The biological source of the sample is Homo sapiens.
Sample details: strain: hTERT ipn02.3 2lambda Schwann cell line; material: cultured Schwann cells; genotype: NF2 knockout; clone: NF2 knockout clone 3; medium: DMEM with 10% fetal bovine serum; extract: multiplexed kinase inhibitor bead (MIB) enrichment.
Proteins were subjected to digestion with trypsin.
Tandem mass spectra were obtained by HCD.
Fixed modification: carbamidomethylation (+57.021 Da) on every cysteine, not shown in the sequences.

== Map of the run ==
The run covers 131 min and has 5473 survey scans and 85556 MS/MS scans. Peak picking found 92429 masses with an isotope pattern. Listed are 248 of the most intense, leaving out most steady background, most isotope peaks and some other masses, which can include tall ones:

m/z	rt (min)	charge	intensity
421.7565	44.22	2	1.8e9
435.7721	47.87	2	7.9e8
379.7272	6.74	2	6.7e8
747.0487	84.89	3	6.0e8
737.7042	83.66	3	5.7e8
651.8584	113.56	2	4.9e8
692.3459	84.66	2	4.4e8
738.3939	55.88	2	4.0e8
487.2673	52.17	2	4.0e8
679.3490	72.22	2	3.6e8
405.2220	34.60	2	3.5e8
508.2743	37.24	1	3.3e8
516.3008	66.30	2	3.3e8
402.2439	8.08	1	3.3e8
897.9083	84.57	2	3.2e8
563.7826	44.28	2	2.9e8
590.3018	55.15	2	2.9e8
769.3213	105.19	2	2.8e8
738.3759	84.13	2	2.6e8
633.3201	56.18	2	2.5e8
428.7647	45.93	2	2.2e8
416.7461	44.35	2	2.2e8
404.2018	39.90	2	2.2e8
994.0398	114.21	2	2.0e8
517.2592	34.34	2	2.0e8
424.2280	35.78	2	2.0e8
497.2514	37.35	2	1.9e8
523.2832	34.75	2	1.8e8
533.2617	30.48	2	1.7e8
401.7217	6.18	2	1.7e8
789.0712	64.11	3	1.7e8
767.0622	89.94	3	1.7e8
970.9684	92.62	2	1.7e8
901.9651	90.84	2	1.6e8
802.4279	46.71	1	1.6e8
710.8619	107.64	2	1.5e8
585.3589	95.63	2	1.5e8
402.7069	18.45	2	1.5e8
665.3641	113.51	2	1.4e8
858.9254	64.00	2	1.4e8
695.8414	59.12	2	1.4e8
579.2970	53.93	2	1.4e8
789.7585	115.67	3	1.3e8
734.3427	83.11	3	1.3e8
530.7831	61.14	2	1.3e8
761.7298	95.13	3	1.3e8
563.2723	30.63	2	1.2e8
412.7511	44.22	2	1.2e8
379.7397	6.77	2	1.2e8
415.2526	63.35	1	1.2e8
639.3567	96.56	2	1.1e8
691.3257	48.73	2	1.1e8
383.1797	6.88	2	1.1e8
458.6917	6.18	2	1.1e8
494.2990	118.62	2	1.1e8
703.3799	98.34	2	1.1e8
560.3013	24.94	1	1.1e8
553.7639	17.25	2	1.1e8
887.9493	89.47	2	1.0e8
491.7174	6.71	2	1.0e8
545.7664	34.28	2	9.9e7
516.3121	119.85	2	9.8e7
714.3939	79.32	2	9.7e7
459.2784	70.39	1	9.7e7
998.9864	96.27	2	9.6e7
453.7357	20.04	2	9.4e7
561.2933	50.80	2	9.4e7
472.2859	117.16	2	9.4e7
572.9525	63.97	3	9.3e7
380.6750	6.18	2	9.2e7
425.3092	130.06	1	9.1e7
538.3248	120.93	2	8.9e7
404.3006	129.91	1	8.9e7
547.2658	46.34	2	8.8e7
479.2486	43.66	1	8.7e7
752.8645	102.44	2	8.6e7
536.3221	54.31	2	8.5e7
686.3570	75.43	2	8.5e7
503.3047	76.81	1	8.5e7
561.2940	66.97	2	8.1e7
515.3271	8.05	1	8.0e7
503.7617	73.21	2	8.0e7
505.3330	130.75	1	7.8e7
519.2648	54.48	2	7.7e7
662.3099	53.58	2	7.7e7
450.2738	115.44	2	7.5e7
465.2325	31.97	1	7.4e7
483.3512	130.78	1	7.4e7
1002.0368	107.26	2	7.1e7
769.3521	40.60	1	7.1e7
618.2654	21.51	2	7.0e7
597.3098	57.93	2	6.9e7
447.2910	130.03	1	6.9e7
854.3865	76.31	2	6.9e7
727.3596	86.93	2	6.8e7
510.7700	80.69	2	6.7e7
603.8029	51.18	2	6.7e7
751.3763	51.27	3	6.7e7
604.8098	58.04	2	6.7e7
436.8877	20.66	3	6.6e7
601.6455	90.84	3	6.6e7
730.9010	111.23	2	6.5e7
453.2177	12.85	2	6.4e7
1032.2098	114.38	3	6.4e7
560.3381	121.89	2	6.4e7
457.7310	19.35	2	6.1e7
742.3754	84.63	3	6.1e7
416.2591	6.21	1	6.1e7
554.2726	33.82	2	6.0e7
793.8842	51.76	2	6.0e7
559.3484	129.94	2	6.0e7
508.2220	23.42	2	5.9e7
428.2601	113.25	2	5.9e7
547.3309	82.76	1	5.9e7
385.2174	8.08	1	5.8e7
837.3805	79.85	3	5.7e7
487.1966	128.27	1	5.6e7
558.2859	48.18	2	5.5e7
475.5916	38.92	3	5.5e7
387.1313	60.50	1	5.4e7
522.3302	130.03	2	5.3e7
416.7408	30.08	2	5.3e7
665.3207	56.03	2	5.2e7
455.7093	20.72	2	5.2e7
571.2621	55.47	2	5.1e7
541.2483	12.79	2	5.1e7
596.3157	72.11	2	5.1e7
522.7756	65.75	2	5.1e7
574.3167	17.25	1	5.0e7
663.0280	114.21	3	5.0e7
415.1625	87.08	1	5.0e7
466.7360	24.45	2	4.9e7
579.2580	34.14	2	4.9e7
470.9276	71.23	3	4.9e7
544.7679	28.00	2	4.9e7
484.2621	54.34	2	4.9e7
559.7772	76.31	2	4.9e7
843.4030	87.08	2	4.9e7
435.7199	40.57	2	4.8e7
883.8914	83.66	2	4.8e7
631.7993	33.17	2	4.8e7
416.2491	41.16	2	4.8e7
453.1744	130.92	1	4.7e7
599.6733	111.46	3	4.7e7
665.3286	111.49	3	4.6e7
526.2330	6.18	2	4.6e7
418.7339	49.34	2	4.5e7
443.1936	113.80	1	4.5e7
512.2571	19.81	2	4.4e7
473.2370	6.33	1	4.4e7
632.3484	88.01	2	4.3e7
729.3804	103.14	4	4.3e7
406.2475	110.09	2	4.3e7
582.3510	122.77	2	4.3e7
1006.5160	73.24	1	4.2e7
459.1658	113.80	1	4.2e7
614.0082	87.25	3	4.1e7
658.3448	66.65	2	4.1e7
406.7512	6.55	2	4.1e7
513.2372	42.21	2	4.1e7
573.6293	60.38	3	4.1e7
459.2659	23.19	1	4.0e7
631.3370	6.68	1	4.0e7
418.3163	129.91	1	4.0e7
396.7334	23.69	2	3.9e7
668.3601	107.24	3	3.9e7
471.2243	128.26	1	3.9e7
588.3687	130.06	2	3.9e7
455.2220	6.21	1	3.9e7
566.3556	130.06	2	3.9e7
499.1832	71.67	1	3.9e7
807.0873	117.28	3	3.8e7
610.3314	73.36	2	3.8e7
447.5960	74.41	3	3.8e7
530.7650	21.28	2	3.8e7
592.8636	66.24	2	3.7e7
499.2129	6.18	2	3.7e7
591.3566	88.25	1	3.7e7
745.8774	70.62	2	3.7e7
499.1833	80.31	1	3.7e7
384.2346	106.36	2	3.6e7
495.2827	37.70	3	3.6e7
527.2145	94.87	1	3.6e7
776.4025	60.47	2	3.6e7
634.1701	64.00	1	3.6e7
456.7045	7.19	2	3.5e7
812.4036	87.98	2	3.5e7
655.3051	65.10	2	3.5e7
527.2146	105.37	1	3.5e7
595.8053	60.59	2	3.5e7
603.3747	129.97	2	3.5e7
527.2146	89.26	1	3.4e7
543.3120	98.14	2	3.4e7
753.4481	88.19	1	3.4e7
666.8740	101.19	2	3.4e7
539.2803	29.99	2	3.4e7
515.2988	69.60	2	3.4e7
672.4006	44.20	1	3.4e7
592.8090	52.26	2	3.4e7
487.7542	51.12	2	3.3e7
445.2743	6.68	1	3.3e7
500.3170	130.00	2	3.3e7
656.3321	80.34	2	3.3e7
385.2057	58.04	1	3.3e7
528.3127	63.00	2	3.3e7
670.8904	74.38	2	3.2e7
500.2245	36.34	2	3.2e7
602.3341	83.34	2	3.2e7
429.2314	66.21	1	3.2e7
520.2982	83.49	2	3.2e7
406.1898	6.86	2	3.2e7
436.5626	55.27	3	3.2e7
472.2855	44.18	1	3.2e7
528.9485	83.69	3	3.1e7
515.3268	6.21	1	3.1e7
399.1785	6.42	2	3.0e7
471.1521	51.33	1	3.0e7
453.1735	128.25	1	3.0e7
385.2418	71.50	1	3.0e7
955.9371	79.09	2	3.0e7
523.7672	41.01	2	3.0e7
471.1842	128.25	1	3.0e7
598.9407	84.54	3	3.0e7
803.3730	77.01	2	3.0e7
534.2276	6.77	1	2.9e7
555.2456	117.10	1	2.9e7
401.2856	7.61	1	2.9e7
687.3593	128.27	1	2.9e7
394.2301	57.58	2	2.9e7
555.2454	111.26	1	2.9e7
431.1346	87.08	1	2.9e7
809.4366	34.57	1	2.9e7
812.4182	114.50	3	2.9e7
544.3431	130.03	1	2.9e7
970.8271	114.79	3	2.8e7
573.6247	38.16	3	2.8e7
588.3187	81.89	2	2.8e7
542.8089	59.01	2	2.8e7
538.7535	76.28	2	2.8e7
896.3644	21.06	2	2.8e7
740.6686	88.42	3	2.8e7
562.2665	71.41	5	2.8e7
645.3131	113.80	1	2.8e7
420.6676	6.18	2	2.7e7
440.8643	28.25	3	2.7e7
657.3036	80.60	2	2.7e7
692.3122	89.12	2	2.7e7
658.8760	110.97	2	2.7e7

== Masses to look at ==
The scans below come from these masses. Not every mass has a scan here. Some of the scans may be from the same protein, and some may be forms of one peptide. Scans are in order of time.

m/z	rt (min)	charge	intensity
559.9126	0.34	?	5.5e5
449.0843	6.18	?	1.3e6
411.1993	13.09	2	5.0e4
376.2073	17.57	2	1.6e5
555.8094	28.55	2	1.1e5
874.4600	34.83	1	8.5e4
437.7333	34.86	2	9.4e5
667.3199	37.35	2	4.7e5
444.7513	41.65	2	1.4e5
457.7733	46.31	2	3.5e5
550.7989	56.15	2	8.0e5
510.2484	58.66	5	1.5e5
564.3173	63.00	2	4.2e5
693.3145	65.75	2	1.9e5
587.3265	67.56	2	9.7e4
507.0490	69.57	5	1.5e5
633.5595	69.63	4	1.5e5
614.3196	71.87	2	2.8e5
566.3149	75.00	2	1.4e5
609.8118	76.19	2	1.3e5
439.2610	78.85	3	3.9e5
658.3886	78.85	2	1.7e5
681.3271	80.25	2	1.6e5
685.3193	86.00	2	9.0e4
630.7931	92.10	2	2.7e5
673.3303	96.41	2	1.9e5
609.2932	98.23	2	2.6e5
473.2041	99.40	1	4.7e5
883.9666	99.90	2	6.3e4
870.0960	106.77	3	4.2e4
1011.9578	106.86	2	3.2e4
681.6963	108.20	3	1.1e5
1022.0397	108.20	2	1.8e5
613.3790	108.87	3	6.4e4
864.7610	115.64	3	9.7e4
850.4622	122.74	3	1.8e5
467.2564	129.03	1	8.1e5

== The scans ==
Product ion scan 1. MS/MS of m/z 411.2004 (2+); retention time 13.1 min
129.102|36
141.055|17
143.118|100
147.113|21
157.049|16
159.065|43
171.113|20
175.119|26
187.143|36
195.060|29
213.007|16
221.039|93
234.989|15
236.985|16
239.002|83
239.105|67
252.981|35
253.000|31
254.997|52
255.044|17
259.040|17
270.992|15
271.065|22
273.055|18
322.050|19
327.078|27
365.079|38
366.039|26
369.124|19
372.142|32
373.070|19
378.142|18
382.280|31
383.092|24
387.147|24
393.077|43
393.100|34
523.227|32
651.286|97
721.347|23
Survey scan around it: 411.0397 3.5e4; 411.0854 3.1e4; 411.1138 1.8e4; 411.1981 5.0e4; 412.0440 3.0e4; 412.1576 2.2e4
Annotation: {"y1 +R": 175.119, "y4 +CTS": 523.227, "y6 +GA": 651.286, "b2 +GL": 171.113, "a2": 143.118}
Possible sequences:
  GLGACTSR 40%
  something else 60%
From: NIF3-like protein 1 (NIF3L1, Q9GZT8), if the peptide is right

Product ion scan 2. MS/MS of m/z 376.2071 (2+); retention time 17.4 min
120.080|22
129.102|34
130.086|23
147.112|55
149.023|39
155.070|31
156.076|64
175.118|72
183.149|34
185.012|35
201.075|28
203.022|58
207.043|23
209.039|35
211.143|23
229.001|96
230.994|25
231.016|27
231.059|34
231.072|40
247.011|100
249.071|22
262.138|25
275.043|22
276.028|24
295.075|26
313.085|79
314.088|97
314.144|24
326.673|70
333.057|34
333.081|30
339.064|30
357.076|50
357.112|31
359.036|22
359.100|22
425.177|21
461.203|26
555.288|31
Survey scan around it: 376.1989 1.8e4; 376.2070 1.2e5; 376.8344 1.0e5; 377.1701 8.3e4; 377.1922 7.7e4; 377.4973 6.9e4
Annotation: {"y1 +H": 156.076, "y3 +SA": 314.144, "y5 +LQ": 555.288, "y6++ +P": 326.673, "y4-NH3": 425.177}
Possible sequences:
  VPLQSAH 70%
  something else 30%
From: Prolyl 3-hydroxylase 1 (P3H1, Q32P28), if the peptide is right

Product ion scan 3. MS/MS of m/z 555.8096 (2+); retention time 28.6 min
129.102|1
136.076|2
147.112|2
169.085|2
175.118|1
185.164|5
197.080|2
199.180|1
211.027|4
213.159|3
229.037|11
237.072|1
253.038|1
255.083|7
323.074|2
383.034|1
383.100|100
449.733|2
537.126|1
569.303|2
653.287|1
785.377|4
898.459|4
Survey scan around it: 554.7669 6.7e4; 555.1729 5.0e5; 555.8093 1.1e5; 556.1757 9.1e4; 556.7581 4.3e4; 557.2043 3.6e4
Annotation: {"y1 +K": 147.112, "y5": 569.303, "y7 +SE": 785.377, "y8 +L": 898.459, "y8++": 449.733, "b2 +VL": 213.159, "y1-H2O": 129.102, "a2": 185.164}
Possible sequences:
  VLLSEHGEVK 90%
From: Serine/threonine-protein kinase 24 (STK24, Q9Y6E0)

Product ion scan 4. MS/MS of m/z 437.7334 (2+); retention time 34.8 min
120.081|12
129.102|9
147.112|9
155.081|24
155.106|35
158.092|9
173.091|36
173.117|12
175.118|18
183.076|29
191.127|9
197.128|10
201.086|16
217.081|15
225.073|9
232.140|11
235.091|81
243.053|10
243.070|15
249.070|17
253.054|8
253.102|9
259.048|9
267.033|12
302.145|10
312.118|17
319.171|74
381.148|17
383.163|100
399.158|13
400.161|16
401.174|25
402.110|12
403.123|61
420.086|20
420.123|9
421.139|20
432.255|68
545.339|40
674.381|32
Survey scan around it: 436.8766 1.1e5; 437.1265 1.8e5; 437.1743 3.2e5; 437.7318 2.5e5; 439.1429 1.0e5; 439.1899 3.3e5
Annotation: {"y1 +K": 147.112, "y3 +RE": 432.255, "y4 +L": 545.339, "y5 +E": 674.381, "b2 +EA": 201.086, "y1-H2O": 129.102, "b2-H2O": 183.076, "b3-H2O": 312.118, "a2": 173.091}
Possible sequences:
  EAELREK 85%
  EAEKLER 5%
From: GRIP and coiled-coil domain-containing protein 2 (GCC2, Q8IWJ2) (or a close relative)

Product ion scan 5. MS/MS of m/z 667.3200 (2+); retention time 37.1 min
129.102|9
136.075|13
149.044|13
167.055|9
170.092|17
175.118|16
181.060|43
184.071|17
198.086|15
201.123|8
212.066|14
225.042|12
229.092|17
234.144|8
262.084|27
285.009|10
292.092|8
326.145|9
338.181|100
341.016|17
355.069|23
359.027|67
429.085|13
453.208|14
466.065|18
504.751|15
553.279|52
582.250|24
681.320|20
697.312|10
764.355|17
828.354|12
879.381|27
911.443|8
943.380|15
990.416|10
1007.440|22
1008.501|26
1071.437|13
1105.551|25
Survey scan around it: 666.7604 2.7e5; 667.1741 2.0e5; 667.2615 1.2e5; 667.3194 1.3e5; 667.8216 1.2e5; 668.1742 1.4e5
Annotation: {"y2 +SK": 234.144, "y6": 697.312, "y8 +TL": 911.443, "y9 +P": 1008.501, "y9++": 504.751, "y10 +P": 1105.551, "y10++": 553.279, "b2 +NN": 229.092, "b3 +P": 326.145, "y1-H2O": 129.102, "b2-NH3": 212.066, "imm(Y)": 136.075}
Possible sequences:
  NNPPTLEGNYSK 90%
From: Serine/threonine-protein kinase 24 (STK24, Q9Y6E0)

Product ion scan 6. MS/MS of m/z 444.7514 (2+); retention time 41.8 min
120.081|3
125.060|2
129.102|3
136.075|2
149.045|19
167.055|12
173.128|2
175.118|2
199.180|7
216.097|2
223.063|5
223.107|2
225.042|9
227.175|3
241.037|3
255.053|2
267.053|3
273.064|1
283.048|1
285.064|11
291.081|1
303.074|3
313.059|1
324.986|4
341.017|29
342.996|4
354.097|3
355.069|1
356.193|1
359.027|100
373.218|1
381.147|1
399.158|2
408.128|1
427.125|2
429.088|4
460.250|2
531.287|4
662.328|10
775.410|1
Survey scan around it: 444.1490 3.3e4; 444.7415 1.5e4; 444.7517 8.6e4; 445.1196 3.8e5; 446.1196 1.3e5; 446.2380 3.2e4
Annotation: {"y1 +R": 175.118, "y3 +PT": 373.218, "y4 +S": 460.250, "y5 +A": 531.287, "y6 +M": 662.328, "y7 +L": 775.410, "b2 +LL": 227.175, "y3-NH3": 356.193, "a2": 199.180}
Possible sequences:
  LLMASPTR 90%
From: Importin-4 (IPO4, Q8TEX9)

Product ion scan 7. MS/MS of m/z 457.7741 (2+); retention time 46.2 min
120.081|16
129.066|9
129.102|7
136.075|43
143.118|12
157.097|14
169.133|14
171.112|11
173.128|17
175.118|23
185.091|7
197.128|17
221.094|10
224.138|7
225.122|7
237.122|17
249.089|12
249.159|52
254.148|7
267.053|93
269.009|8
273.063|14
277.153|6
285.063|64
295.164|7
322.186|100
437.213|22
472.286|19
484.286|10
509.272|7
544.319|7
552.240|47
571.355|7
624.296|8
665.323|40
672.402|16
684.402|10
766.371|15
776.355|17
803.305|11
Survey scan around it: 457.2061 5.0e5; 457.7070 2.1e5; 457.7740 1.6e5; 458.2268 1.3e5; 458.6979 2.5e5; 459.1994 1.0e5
Annotation: no ion series assigned
Possible sequences: none found

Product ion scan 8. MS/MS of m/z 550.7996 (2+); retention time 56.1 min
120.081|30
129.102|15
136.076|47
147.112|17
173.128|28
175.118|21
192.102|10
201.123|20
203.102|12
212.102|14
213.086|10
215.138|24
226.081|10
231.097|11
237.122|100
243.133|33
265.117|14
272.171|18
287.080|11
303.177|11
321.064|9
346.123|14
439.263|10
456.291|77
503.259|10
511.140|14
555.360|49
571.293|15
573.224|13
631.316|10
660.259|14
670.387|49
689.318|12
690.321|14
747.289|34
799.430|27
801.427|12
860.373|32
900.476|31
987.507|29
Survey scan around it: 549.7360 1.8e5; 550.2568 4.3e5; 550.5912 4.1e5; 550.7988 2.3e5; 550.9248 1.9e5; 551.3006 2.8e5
Annotation: {"y1 +R": 175.118, "y4 +PLA": 456.291, "y5 +V": 555.360, "y6 +D": 670.387, "y7 +E": 799.430, "y8 +T": 900.476, "y9 +S": 987.507, "b2 +LS": 201.123, "y4-NH3": 439.263, "a2": 173.128, "int TED": 346.123}
Possible sequences:
  LSTEDVPLAR 99%
From: Importin-4 (IPO4, Q8TEX9)

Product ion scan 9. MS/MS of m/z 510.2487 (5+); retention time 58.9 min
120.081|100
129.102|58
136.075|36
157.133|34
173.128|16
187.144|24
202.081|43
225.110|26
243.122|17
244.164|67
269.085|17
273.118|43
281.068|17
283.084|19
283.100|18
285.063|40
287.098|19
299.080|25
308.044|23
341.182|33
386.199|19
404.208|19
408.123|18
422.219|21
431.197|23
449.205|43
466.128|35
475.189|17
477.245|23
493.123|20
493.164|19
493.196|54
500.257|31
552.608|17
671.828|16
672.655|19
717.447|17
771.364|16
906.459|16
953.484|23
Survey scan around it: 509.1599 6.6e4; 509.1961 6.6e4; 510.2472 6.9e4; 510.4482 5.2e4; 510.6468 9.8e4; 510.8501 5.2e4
Annotation: {"y2 +PK": 244.164, "y8": 953.484, "y8++": 477.245, "y14++": 771.364, "b2 +SN": 202.081, "b3 +A": 273.118, "b4 +I": 386.199, "y1-H2O": 129.102, "imm(F)": 120.081}
Possible sequences:
  SNAIFGM(ox)GVLAEHGGHPAQEHFPK 90%
From: Importin-4 (IPO4, Q8TEX9)

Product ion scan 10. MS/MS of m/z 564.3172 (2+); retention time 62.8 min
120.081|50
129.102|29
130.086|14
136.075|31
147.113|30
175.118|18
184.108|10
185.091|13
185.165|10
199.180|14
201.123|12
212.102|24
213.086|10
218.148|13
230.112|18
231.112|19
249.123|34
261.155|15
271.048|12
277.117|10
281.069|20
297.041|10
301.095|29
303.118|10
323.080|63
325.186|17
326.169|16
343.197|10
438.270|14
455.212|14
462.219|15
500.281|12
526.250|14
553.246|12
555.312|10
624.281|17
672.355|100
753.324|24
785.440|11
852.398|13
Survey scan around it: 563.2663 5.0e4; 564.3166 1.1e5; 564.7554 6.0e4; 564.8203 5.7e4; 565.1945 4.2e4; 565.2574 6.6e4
Annotation: {"y1 +K": 147.113, "y2 +A": 218.148, "y4 +DE": 462.219, "y6 +PI": 672.355, "y7 +I": 785.440, "b2 +QT": 230.112, "b3 +L": 343.197, "y1-H2O": 129.102, "y1-NH3": 130.086, "y2-NH3": 201.123, "b2-H2O": 212.102, "b2-NH3": 213.086, "b3-H2O": 325.186, "b3-NH3": 326.169, "b4-H2O": 438.270, "p-H2O++": 555.312, "int PIDE": 455.212, "int PIDEA": 526.250}
Possible sequences:
  QTLIPIDEAK 99%
From: Importin-4 (IPO4, Q8TEX9)

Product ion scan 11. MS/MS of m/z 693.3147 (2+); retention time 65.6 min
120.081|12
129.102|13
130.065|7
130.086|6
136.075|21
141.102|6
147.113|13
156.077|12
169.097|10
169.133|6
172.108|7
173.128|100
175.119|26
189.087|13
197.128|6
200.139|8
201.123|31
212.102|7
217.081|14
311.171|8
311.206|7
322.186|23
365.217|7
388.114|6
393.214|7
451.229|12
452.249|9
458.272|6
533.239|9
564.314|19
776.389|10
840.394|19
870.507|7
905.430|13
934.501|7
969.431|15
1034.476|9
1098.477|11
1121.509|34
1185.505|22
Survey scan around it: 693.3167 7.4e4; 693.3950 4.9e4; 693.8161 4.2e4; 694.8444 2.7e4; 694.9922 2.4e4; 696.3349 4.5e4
Annotation: {"y1 +R": 175.119, "y2 +F": 322.186, "y3 +E": 451.229, "y4 +L": 564.314, "y6 +M(ox)E": 840.394, "y7 +E": 969.431, "y8 +E": 1098.477, "y9 +S": 1185.505, "b2 +SL": 201.123, "y6-CH4SO": 776.389, "y7-CH4SO": 905.430, "y8-CH4SO": 1034.476, "y9-CH4SO": 1121.509, "a2": 173.128, "int SE-CO": 189.087, "int SE": 217.081, "imm(F)": 120.081}
Possible sequences:
  SLSEEM(ox)ELEFR 99%
From: Prolyl 3-hydroxylase 1 (P3H1, Q32P28)

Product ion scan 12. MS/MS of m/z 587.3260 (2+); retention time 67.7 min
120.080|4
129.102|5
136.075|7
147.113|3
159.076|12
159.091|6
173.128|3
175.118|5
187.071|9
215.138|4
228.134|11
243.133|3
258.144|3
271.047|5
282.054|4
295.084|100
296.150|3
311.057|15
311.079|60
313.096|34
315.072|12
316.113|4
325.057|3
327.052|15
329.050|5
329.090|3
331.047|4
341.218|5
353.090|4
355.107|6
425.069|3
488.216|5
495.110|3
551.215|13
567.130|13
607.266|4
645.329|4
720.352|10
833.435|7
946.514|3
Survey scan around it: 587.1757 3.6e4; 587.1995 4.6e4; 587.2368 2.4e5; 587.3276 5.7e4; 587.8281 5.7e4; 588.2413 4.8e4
Annotation: {"y1 +R": 175.118, "y5": 607.266, "y6 +L": 720.352, "y7 +I": 833.435, "y8 +I": 946.514, "b2 +IN": 228.134, "b3 +I": 341.218}
Possible sequences:
  INIILSETDR 90%
From: NIF3-like protein 1 (NIF3L1, Q9GZT8)

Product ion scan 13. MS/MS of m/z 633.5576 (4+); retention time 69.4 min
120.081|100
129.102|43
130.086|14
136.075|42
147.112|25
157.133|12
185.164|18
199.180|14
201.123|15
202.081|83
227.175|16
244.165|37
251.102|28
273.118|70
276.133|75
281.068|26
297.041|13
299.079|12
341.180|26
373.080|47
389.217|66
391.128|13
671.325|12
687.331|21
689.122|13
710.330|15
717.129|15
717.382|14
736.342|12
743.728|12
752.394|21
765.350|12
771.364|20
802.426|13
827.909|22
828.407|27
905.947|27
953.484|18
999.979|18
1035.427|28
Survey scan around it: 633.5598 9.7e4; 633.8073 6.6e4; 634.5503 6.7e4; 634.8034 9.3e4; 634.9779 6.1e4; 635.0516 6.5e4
Relative to scan 9, this peptide measures about 16.01 Da lighter. Recurring here: that scan's b2, b3, y2, y8 and y14++.
Annotation: {"y1 +K": 147.112, "y2 +P": 244.165, "y8": 953.484, "y12++": 671.325, "y14++ +AE": 771.364, "y15++ +L": 827.909, "y17++ +GV": 905.947, "y19++ +GM": 999.979, "b2 +SN": 202.081, "b3 +A": 273.118, "y1-H2O": 129.102, "y1-NH3": 130.086, "int AIFG": 389.217, "imm(F)": 120.081, "y15++ M+1": 828.407}
Possible sequences:
  SNAIFGMGVLAEHGGHPAQEHFPK 90%
From: Importin-4 (IPO4, Q8TEX9)

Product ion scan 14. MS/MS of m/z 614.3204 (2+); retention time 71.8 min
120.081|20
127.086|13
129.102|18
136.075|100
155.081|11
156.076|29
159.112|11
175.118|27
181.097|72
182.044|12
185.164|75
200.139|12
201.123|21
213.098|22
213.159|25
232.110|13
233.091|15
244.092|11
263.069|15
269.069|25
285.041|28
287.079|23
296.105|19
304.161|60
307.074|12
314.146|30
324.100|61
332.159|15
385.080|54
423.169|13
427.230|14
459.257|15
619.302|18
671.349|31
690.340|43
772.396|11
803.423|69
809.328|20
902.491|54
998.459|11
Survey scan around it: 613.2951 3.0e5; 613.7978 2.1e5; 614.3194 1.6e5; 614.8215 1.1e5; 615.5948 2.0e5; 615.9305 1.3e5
Annotation: {"y1 +H": 156.076, "y2 +G": 213.098, "y3 +T": 314.146, "y4 +L": 427.230, "y6 +PF": 671.349, "y7 +T": 772.396, "b2 +LV": 213.159, "y9-NH3": 998.459, "a2": 185.164, "int TPFL": 459.257, "imm(F)": 120.081}
Possible sequences:
  LVQDTPFLTGH 99%
From: Caspase recruitment domain-containing protein 19 (CARD19, Q96LW7)

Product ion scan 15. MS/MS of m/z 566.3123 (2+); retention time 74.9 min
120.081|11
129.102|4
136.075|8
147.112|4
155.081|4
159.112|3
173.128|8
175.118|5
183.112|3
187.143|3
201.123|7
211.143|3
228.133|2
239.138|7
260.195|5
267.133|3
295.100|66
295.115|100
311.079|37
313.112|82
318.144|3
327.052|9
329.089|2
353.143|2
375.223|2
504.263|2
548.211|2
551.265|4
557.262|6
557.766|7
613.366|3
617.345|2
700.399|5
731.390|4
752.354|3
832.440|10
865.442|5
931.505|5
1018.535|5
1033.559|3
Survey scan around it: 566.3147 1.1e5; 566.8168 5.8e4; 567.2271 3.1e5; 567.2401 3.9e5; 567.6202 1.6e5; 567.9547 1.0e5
Annotation: {"y1 +K": 147.112, "y2 +L": 260.195, "y3 +D": 375.223, "y4 +E": 504.263, "y5 +L": 617.345, "y6 +N": 731.390, "y7 +T": 832.440, "y8 +V": 931.505, "y9 +S": 1018.535, "b2 +LS": 201.123, "y1-H2O": 129.102, "b2-H2O": 183.112, "a2": 173.128}
Possible sequences:
  LSVTNLEDLK 90%
From: Diacylglycerol lipase-beta (DAGLB, Q8NCG7)

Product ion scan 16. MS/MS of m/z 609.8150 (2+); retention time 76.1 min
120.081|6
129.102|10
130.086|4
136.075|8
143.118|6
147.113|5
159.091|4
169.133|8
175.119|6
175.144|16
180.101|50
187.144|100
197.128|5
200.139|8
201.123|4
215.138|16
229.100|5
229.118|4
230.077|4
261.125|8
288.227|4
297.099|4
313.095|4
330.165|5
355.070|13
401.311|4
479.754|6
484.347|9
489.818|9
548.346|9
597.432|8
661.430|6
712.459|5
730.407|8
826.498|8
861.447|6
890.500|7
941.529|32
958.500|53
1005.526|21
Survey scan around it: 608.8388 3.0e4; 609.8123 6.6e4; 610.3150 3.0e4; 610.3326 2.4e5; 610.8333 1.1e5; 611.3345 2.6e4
Annotation: {"y1 +R": 175.119, "y6": 730.407, "y7 +M": 861.447, "y8 +P": 958.500, "y8++": 479.754, "b2 +LM(ox)": 261.125, "b2-CH4SO": 197.128}
Possible sequences:
  LM(ox)PMLEEALR 65%
  something else 35%
From: Importin-4 (IPO4, Q8TEX9), if the peptide is right

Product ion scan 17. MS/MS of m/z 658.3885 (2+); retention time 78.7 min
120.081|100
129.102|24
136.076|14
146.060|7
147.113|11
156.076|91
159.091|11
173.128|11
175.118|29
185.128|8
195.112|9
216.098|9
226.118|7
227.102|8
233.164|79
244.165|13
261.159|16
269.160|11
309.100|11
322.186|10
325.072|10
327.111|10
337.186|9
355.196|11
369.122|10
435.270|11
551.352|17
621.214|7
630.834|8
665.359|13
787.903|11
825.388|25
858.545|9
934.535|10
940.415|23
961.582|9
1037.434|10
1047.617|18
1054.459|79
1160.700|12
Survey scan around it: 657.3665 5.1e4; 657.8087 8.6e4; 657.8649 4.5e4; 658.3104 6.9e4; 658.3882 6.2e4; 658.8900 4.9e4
Annotation: {"y1 +H": 156.076, "y2 +L": 269.160, "y9": 961.582, "b3 +KPE": 355.196, "b9": 934.535, "b10 +L": 1047.617, "b11 +L": 1160.700, "y4-H2O": 435.270, "b3-H2O": 337.186}
Possible sequences:
  KPEPQVLAALLH 80%
  something else 20%
From: Importin-4 (IPO4, Q8TEX9), if the peptide is right

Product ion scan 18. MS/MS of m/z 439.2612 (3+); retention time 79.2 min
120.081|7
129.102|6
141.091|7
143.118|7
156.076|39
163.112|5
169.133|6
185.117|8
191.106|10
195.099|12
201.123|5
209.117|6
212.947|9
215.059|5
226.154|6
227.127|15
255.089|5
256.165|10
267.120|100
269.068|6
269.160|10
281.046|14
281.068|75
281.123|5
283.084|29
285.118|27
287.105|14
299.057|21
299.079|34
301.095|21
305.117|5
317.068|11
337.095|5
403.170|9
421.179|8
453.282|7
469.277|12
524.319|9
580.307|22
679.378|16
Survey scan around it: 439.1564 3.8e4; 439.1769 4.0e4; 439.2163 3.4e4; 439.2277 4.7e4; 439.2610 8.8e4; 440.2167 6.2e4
Annotation: {"y1 +H": 156.076, "y2 +L": 269.160, "y4 +AL": 453.282, "y5 +A": 524.319, "b2 +KP": 226.154, "b5 +EPQ": 580.307, "b6 +V": 679.378}
Possible sequences:
  KPEPQVLAALLH 99%
From: Importin-4 (IPO4, Q8TEX9)

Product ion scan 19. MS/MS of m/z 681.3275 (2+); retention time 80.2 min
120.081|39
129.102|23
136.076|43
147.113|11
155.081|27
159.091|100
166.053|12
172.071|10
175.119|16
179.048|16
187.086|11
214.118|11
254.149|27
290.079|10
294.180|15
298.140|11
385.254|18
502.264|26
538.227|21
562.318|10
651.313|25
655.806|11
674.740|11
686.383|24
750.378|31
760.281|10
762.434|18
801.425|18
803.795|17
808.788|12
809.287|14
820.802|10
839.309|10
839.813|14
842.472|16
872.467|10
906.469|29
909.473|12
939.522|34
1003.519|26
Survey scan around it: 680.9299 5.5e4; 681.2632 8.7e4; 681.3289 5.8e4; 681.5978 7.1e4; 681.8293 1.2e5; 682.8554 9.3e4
Annotation: {"y1 +R": 175.119, "y4 +SM(ox)E": 538.227, "y5 +L": 651.313, "y6 +V": 750.378, "y8 +GV": 906.469, "y9 +P": 1003.519, "y9++": 502.264, "y6-CH4SO": 686.383, "y8-CH4SO": 842.472, "y9-CH4SO": 939.522, "int PGV": 254.149, "imm(W)": 159.091}
Possible sequences:
  GDWPGVVLSM(ox)ER 99%
From: Prolyl 3-hydroxylase 1 (P3H1, Q32P28)

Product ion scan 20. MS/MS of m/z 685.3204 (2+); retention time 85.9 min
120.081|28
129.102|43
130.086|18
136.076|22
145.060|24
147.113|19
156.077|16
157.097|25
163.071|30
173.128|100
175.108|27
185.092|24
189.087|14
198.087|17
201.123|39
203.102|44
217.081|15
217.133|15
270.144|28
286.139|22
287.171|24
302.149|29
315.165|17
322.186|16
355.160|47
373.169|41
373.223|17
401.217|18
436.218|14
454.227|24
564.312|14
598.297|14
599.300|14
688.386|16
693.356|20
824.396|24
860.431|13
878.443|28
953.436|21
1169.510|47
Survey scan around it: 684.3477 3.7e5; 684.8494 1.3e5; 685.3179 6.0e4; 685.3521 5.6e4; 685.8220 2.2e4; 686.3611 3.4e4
Relative to scan 11, the neutral mass is about 15.99 Da lighter. Recurring here: that scan's b2, y2 and y4. Shifted by that mass: that scan's y6 to 824.396, y7 to 953.436, y9 to 1169.510.
Annotation: {"y2 +FR": 322.186, "y4 +LE": 564.312, "y5 +E": 693.356, "y6 +M": 824.396, "y7 +E": 953.436, "y9 +SE": 1169.510, "b2 +SL": 201.123, "b3-H2O": 270.144, "a2": 173.128, "imm(F)": 120.081}
Possible sequences:
  SLSEEMELEFR 99%
From: Prolyl 3-hydroxylase 1 (P3H1, Q32P28)

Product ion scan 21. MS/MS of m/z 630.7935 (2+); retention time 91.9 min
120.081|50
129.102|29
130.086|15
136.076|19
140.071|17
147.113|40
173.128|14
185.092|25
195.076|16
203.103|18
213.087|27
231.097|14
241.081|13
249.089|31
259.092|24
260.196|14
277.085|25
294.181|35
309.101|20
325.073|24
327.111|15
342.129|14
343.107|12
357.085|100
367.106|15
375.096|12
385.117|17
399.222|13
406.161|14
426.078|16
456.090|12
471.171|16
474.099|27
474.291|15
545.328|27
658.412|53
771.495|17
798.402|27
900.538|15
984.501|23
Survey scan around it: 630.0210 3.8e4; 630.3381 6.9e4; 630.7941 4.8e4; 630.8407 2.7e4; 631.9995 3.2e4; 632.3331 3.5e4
Annotation: {"y1 +K": 147.113, "y2 +F": 294.181, "y6": 798.402, "y8 +SV": 984.501, "b2 +M(ox)E": 277.085, "y1-H2O": 129.102, "y1-NH3": 130.086, "b2-CH4SO": 213.087, "a2": 249.089, "int FEE": 406.161, "imm(F)": 120.081}
Possible sequences:
  M(ox)ESVFEEVFK 70%
  something else 30%
From: Importin-4 (IPO4, Q8TEX9), if the peptide is right

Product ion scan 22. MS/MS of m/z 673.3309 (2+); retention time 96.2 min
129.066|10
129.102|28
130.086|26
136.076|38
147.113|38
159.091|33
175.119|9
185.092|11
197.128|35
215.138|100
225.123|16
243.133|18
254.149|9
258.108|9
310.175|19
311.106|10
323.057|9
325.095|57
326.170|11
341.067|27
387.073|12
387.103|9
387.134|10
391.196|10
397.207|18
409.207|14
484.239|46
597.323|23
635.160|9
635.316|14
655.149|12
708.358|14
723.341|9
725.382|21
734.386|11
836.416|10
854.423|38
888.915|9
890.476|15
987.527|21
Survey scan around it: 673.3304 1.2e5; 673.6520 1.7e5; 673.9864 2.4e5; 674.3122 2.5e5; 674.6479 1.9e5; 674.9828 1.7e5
Relative to scan 19, this peptide measures about 15.99 Da lighter. Shared peaks include that scan's y1. Shifted by that mass: that scan's y5 to 635.316, y6 to 734.386, y8 to 890.476, y9 to 987.527.
Annotation: {"y1 +R": 175.119, "y5": 635.316, "y6 +V": 734.386, "y8 +GV": 890.476, "y9 +P": 987.527, "imm(W)": 159.091}
Possible sequences:
  GDWPGVVLSMER 90%
From: Prolyl 3-hydroxylase 1 (P3H1, Q32P28)

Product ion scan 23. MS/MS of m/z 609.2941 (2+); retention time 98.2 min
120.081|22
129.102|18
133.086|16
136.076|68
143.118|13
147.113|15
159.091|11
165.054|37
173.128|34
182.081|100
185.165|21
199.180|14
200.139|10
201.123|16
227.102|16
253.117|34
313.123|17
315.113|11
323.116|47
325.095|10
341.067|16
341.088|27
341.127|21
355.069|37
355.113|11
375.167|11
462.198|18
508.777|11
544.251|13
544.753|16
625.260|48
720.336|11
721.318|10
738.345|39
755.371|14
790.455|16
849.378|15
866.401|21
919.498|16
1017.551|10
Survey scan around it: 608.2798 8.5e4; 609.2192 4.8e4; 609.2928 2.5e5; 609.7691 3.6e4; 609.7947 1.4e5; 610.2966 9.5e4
Annotation: {"y1 +Y": 182.081, "y2 +A": 253.117, "b4": 462.198, "b5 +Y": 625.260, "b6 +L": 738.345, "b7 +Q": 866.401, "b6-H2O": 720.336, "b6-NH3": 721.318, "b7-NH3": 849.378, "int PYN": 375.167, "imm(Y)": 136.076}
Possible sequences:
  SPYNYLQVAY 99%
From: Prolyl 3-hydroxylase 1 (P3H1, Q32P28)

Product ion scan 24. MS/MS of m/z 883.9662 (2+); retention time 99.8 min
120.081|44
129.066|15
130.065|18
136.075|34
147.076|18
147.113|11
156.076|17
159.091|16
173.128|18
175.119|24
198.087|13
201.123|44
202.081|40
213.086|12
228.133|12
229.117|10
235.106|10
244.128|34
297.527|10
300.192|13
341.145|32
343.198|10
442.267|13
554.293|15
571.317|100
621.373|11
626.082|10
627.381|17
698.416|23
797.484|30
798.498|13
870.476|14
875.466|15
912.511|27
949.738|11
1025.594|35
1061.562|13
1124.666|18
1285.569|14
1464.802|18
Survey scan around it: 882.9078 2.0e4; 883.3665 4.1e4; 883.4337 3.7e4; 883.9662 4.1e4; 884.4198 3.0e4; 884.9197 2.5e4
Annotation: {"y1 +R": 175.119, "y5": 627.381, "y6 +A": 698.416, "y7 +V": 797.484, "y8 +D": 912.511, "y9 +I": 1025.594, "y10 +V": 1124.666, "y13 +PDQ": 1464.802, "b2-H2O": 198.087, "int PDQ": 341.145}
Possible sequences:
  QSSPDQVIDVAPELLR 99%
From: Importin-4 (IPO4, Q8TEX9)

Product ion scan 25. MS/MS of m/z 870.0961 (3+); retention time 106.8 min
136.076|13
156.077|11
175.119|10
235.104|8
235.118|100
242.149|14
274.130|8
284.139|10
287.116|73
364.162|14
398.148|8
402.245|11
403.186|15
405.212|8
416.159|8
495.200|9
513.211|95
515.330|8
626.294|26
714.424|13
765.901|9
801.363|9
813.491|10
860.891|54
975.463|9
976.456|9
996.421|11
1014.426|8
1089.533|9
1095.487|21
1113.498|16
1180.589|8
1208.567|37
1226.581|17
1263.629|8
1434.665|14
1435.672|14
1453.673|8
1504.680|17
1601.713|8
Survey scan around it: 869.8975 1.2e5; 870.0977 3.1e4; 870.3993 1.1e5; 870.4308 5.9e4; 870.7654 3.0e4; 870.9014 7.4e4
Annotation: {"y1 +R": 175.119, "y3 +VQ": 402.245, "y4 +L": 515.330, "y6 +AQ": 714.424, "y7 +V": 813.491, "y11": 1263.629, "y14++ +PGI": 765.901, "b3 +GAI": 242.149, "b4 +Y": 405.212, "imm(Y)": 136.076}
Possible sequences:
  GAIYLAEEACPGISDTM(ox)VAQLVQR 90%
From: Serine/threonine-protein kinase 24 (STK24, Q9Y6E0)

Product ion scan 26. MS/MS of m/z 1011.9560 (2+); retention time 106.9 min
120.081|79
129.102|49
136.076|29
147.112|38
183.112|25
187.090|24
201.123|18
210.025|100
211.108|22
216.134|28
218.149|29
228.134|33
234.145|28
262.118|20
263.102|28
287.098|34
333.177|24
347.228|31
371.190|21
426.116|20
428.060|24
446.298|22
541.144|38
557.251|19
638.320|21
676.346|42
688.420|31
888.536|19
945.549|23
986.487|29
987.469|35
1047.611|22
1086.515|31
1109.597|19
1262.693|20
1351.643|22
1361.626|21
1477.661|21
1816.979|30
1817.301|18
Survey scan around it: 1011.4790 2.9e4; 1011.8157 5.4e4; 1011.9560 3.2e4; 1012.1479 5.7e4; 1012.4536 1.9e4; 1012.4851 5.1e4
Annotation: {"y1 +K": 147.112, "y2 +A": 218.149, "y3 +D": 333.177, "y6 +TEL": 676.346, "y8 +YF": 986.487, "y12": 1361.626, "b2 +LN": 228.134, "y1-H2O": 129.102, "y2-NH3": 201.123, "b2-NH3": 211.108, "int NGD": 287.098, "imm(F)": 120.081, "imm(Y)": 136.076}
Possible sequences:
  LNGDFDGGNFYFTELDAK 90%
From: Prolyl 3-hydroxylase 1 (P3H1, Q32P28)

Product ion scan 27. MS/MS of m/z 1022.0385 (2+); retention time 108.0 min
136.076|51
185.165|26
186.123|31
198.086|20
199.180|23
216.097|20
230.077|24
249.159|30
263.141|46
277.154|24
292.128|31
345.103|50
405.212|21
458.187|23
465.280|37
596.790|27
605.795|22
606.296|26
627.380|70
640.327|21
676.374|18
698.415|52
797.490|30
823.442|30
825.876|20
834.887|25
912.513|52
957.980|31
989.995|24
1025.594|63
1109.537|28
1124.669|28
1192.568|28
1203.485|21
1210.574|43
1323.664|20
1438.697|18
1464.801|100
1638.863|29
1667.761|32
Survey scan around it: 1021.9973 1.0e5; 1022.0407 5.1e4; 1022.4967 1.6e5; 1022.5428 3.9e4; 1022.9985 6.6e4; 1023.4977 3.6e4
Relative to scan 24, this peptide measures about 276.14 Da heavier. Shared peaks include that scan's y5, y6, y7, y8, y9, y10 and y13.
Annotation: {"y5": 627.380, "y6 +A": 698.415, "y7 +V": 797.490, "y8 +D": 912.513, "y9 +I": 1025.594, "y10 +V": 1124.669, "y13 +PDQ": 1464.801, "y15 +SS": 1638.863, "b2 +LY": 277.154, "b3 +Q": 405.212, "a2": 249.159, "int QS-H2O": 198.086, "int QS": 216.097, "int YQ": 292.128, "imm(Y)": 136.076}
Possible sequences:
  LYQSSPDQVIDVAPELLR 99%
From: Importin-4 (IPO4, Q8TEX9)

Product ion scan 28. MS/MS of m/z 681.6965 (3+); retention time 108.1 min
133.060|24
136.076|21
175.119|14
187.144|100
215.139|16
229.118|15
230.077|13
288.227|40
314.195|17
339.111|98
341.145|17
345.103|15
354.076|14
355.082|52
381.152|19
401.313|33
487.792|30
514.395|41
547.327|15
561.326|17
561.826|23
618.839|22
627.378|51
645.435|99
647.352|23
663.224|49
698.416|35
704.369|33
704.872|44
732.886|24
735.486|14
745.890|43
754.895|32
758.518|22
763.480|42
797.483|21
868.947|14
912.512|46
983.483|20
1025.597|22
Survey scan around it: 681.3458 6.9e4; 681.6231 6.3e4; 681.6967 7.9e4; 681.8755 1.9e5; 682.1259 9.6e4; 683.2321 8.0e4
The same neutral mass as scan 27, at another charge and at about the same time. Recurring here: scan 27's y5, y6, y7, y8 and y9.
Annotation: {"y1 +R": 175.119, "y5": 627.378, "y5++": 314.195, "y6 +A": 698.416, "y7 +V": 797.483, "y8 +D": 912.512, "y9 +I": 1025.597, "imm(Y)": 136.076}
Possible sequences:
  LYQSSPDQVIDVAPELLR 90%
From: Importin-4 (IPO4, Q8TEX9)

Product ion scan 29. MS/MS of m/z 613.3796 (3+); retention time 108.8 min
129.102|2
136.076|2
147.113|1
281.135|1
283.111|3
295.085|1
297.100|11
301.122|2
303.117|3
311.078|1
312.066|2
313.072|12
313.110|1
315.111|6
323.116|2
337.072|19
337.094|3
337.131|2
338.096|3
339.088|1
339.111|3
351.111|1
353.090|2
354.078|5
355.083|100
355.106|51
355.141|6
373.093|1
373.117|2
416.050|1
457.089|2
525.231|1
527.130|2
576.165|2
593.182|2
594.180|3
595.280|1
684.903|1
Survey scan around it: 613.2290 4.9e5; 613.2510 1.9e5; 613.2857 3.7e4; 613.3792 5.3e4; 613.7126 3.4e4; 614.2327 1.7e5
Annotation: {"y1 +K": 147.113, "b13++": 684.903, "y1-H2O": 129.102}
Possible sequences:
  KPEPQVLAALLHALPLK 60%
  something else 40%
From: Importin-4 (IPO4, Q8TEX9), if the peptide is right

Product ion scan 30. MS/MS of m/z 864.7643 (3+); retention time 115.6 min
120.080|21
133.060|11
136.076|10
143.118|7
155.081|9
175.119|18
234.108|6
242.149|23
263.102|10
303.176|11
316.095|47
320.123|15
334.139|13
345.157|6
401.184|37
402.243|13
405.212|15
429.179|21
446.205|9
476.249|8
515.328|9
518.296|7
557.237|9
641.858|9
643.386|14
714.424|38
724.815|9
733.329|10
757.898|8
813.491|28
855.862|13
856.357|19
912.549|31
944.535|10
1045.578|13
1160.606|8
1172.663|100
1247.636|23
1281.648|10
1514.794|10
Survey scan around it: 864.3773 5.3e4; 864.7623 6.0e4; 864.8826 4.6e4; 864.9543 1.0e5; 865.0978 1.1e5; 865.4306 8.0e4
Compared with scan 25, the neutral mass is about 16.00 Da lighter. The peaks in common include that scan's b3, b4, y1, y3, y4, y6 and y7. Shifted by that mass, divided by the ion's charge: scan 25's y11 to 1247.636, y14++ to 757.898.
Annotation: {"y1 +R": 175.119, "y2 +Q": 303.176, "y3 +V": 402.243, "y4 +L": 515.328, "y5 +Q": 643.386, "y6 +A": 714.424, "y7 +V": 813.491, "y8 +M": 944.535, "y9 +T": 1045.578, "y10 +D": 1160.606, "y11 +S": 1247.636, "y14 +PGI": 1514.794, "y14++": 757.898, "b3 +GAI": 242.149, "b4 +Y": 405.212, "b5 +L": 518.296, "imm(Y)": 136.076}
Possible sequences:
  GAIYLAEEACPGISDTMVAQLVQR 99%
From: Serine/threonine-protein kinase 24 (STK24, Q9Y6E0)

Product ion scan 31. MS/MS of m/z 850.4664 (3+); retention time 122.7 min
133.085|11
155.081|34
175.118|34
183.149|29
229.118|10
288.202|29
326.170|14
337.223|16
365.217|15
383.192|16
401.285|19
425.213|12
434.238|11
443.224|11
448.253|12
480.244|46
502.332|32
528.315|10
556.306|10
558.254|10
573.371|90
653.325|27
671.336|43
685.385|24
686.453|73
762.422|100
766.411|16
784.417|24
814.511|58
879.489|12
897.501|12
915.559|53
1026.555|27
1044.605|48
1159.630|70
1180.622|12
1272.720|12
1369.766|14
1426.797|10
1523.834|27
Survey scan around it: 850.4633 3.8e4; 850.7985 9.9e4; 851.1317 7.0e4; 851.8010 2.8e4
Annotation: {"y1 +R": 175.118, "y2 +L": 288.202, "y3 +I": 401.285, "y4 +T": 502.332, "y5 +A": 573.371, "y6 +I": 686.453, "y7 +Q": 814.511, "y8 +T": 915.559, "y9 +E": 1044.605, "y10 +D": 1159.630, "y11 +L": 1272.720, "y12 +P": 1369.766, "y12++": 685.385, "y13 +G": 1426.797, "y14 +P": 1523.834, "y14++": 762.422, "b6": 443.224, "b7 +L": 556.306, "b8 +D": 671.336, "b9 +L": 784.417, "b10 +L": 897.501, "b11 +E": 1026.555, "b13 +PG": 1180.622, "b6-H2O": 425.213, "b8-H2O": 653.325, "b9-H2O": 766.411, "b10-H2O": 879.489, "a7": 528.315, "int PG": 155.081, "int LD": 229.118, "int PLD": 326.170, "int PGPL": 365.217, "int GPLD": 383.192, "int PGPLD": 480.244}
Possible sequences:
  LGGGSALDLLEPGPLDETQIATILR 99%
From: Serine/threonine-protein kinase 24 (STK24, Q9Y6E0)

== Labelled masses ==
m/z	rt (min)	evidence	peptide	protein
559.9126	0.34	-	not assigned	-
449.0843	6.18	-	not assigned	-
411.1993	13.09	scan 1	GLGACTSR (only a guess)	NIF3L1, if the peptide is right
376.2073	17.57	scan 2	VPLQSAH (uncertain)	P3H1, if the peptide is right
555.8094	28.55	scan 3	VLLSEHGEVK	STK24
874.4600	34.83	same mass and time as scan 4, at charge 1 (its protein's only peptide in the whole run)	EAELREK	GCC2 (or a close relative) (rests on one peptide)
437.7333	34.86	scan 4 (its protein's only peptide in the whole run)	EAELREK	GCC2 (or a close relative) (rests on one peptide)
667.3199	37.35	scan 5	NNPPTLEGNYSK	STK24
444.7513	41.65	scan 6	LLMASPTR	IPO4
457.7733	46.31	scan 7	not assigned	-
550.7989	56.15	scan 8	LSTEDVPLAR	IPO4
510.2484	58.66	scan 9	SNAIFGM(ox)GVLAEHGGHPAQEHFPK	IPO4
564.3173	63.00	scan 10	QTLIPIDEAK	IPO4
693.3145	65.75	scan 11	SLSEEM(ox)ELEFR	P3H1
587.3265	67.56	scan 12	INIILSETDR	NIF3L1
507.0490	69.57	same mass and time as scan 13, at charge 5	SNAIFGMGVLAEHGGHPAQEHFPK	IPO4
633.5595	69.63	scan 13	SNAIFGMGVLAEHGGHPAQEHFPK	IPO4
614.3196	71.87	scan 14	LVQDTPFLTGH	CARD19
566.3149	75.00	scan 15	LSVTNLEDLK	DAGLB
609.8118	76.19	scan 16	LM(ox)PMLEEALR (uncertain)	IPO4, if the peptide is right
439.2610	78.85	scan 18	KPEPQVLAALLH	IPO4
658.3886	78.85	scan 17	KPEPQVLAALLH (uncertain)	IPO4, if the peptide is right
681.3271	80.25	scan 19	GDWPGVVLSM(ox)ER	P3H1
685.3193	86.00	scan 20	SLSEEMELEFR	P3H1
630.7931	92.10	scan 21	M(ox)ESVFEEVFK (uncertain)	IPO4, if the peptide is right
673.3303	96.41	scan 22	GDWPGVVLSMER	P3H1
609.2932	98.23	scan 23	SPYNYLQVAY	P3H1
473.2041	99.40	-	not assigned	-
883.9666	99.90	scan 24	QSSPDQVIDVAPELLR	IPO4
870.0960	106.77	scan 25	GAIYLAEEACPGISDTM(ox)VAQLVQR	STK24
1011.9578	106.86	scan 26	LNGDFDGGNFYFTELDAK	P3H1
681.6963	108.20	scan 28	LYQSSPDQVIDVAPELLR	IPO4
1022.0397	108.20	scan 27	LYQSSPDQVIDVAPELLR	IPO4
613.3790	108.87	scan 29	KPEPQVLAALLHALPLK (uncertain)	IPO4, if the peptide is right
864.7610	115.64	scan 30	GAIYLAEEACPGISDTMVAQLVQR	STK24
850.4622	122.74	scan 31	LGGGSALDLLEPGPLDETQIATILR	STK24
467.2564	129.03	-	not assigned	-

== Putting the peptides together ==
- Scans 3, 5, 25, 30 and 31: 4 peptides of Serine/threonine-protein kinase 24 (STK24, Q9Y6E0). These scans cover residues 114-138, 162-171, 246-257 and 406-429 of its 443 residues.
- Scans 6, 8, 9, 10, 13, 18, 24, 27 and 28: 7 peptides of Importin-4 (IPO4, Q8TEX9). These scans cover residues 191-200, 211-220, 917-940, 968-987 and 1008-1025 of its 1081 residues. Scans 16, 17, 21 and 29 may belong here too.
- Scans 11, 19, 20, 22, 23 and 26: 4 peptides of Prolyl 3-hydroxylase 1 (P3H1, Q32P28). These scans cover residues 49-60, 131-141, 144-153 and 618-635 of its 736 residues. Scan 2 may belong here too.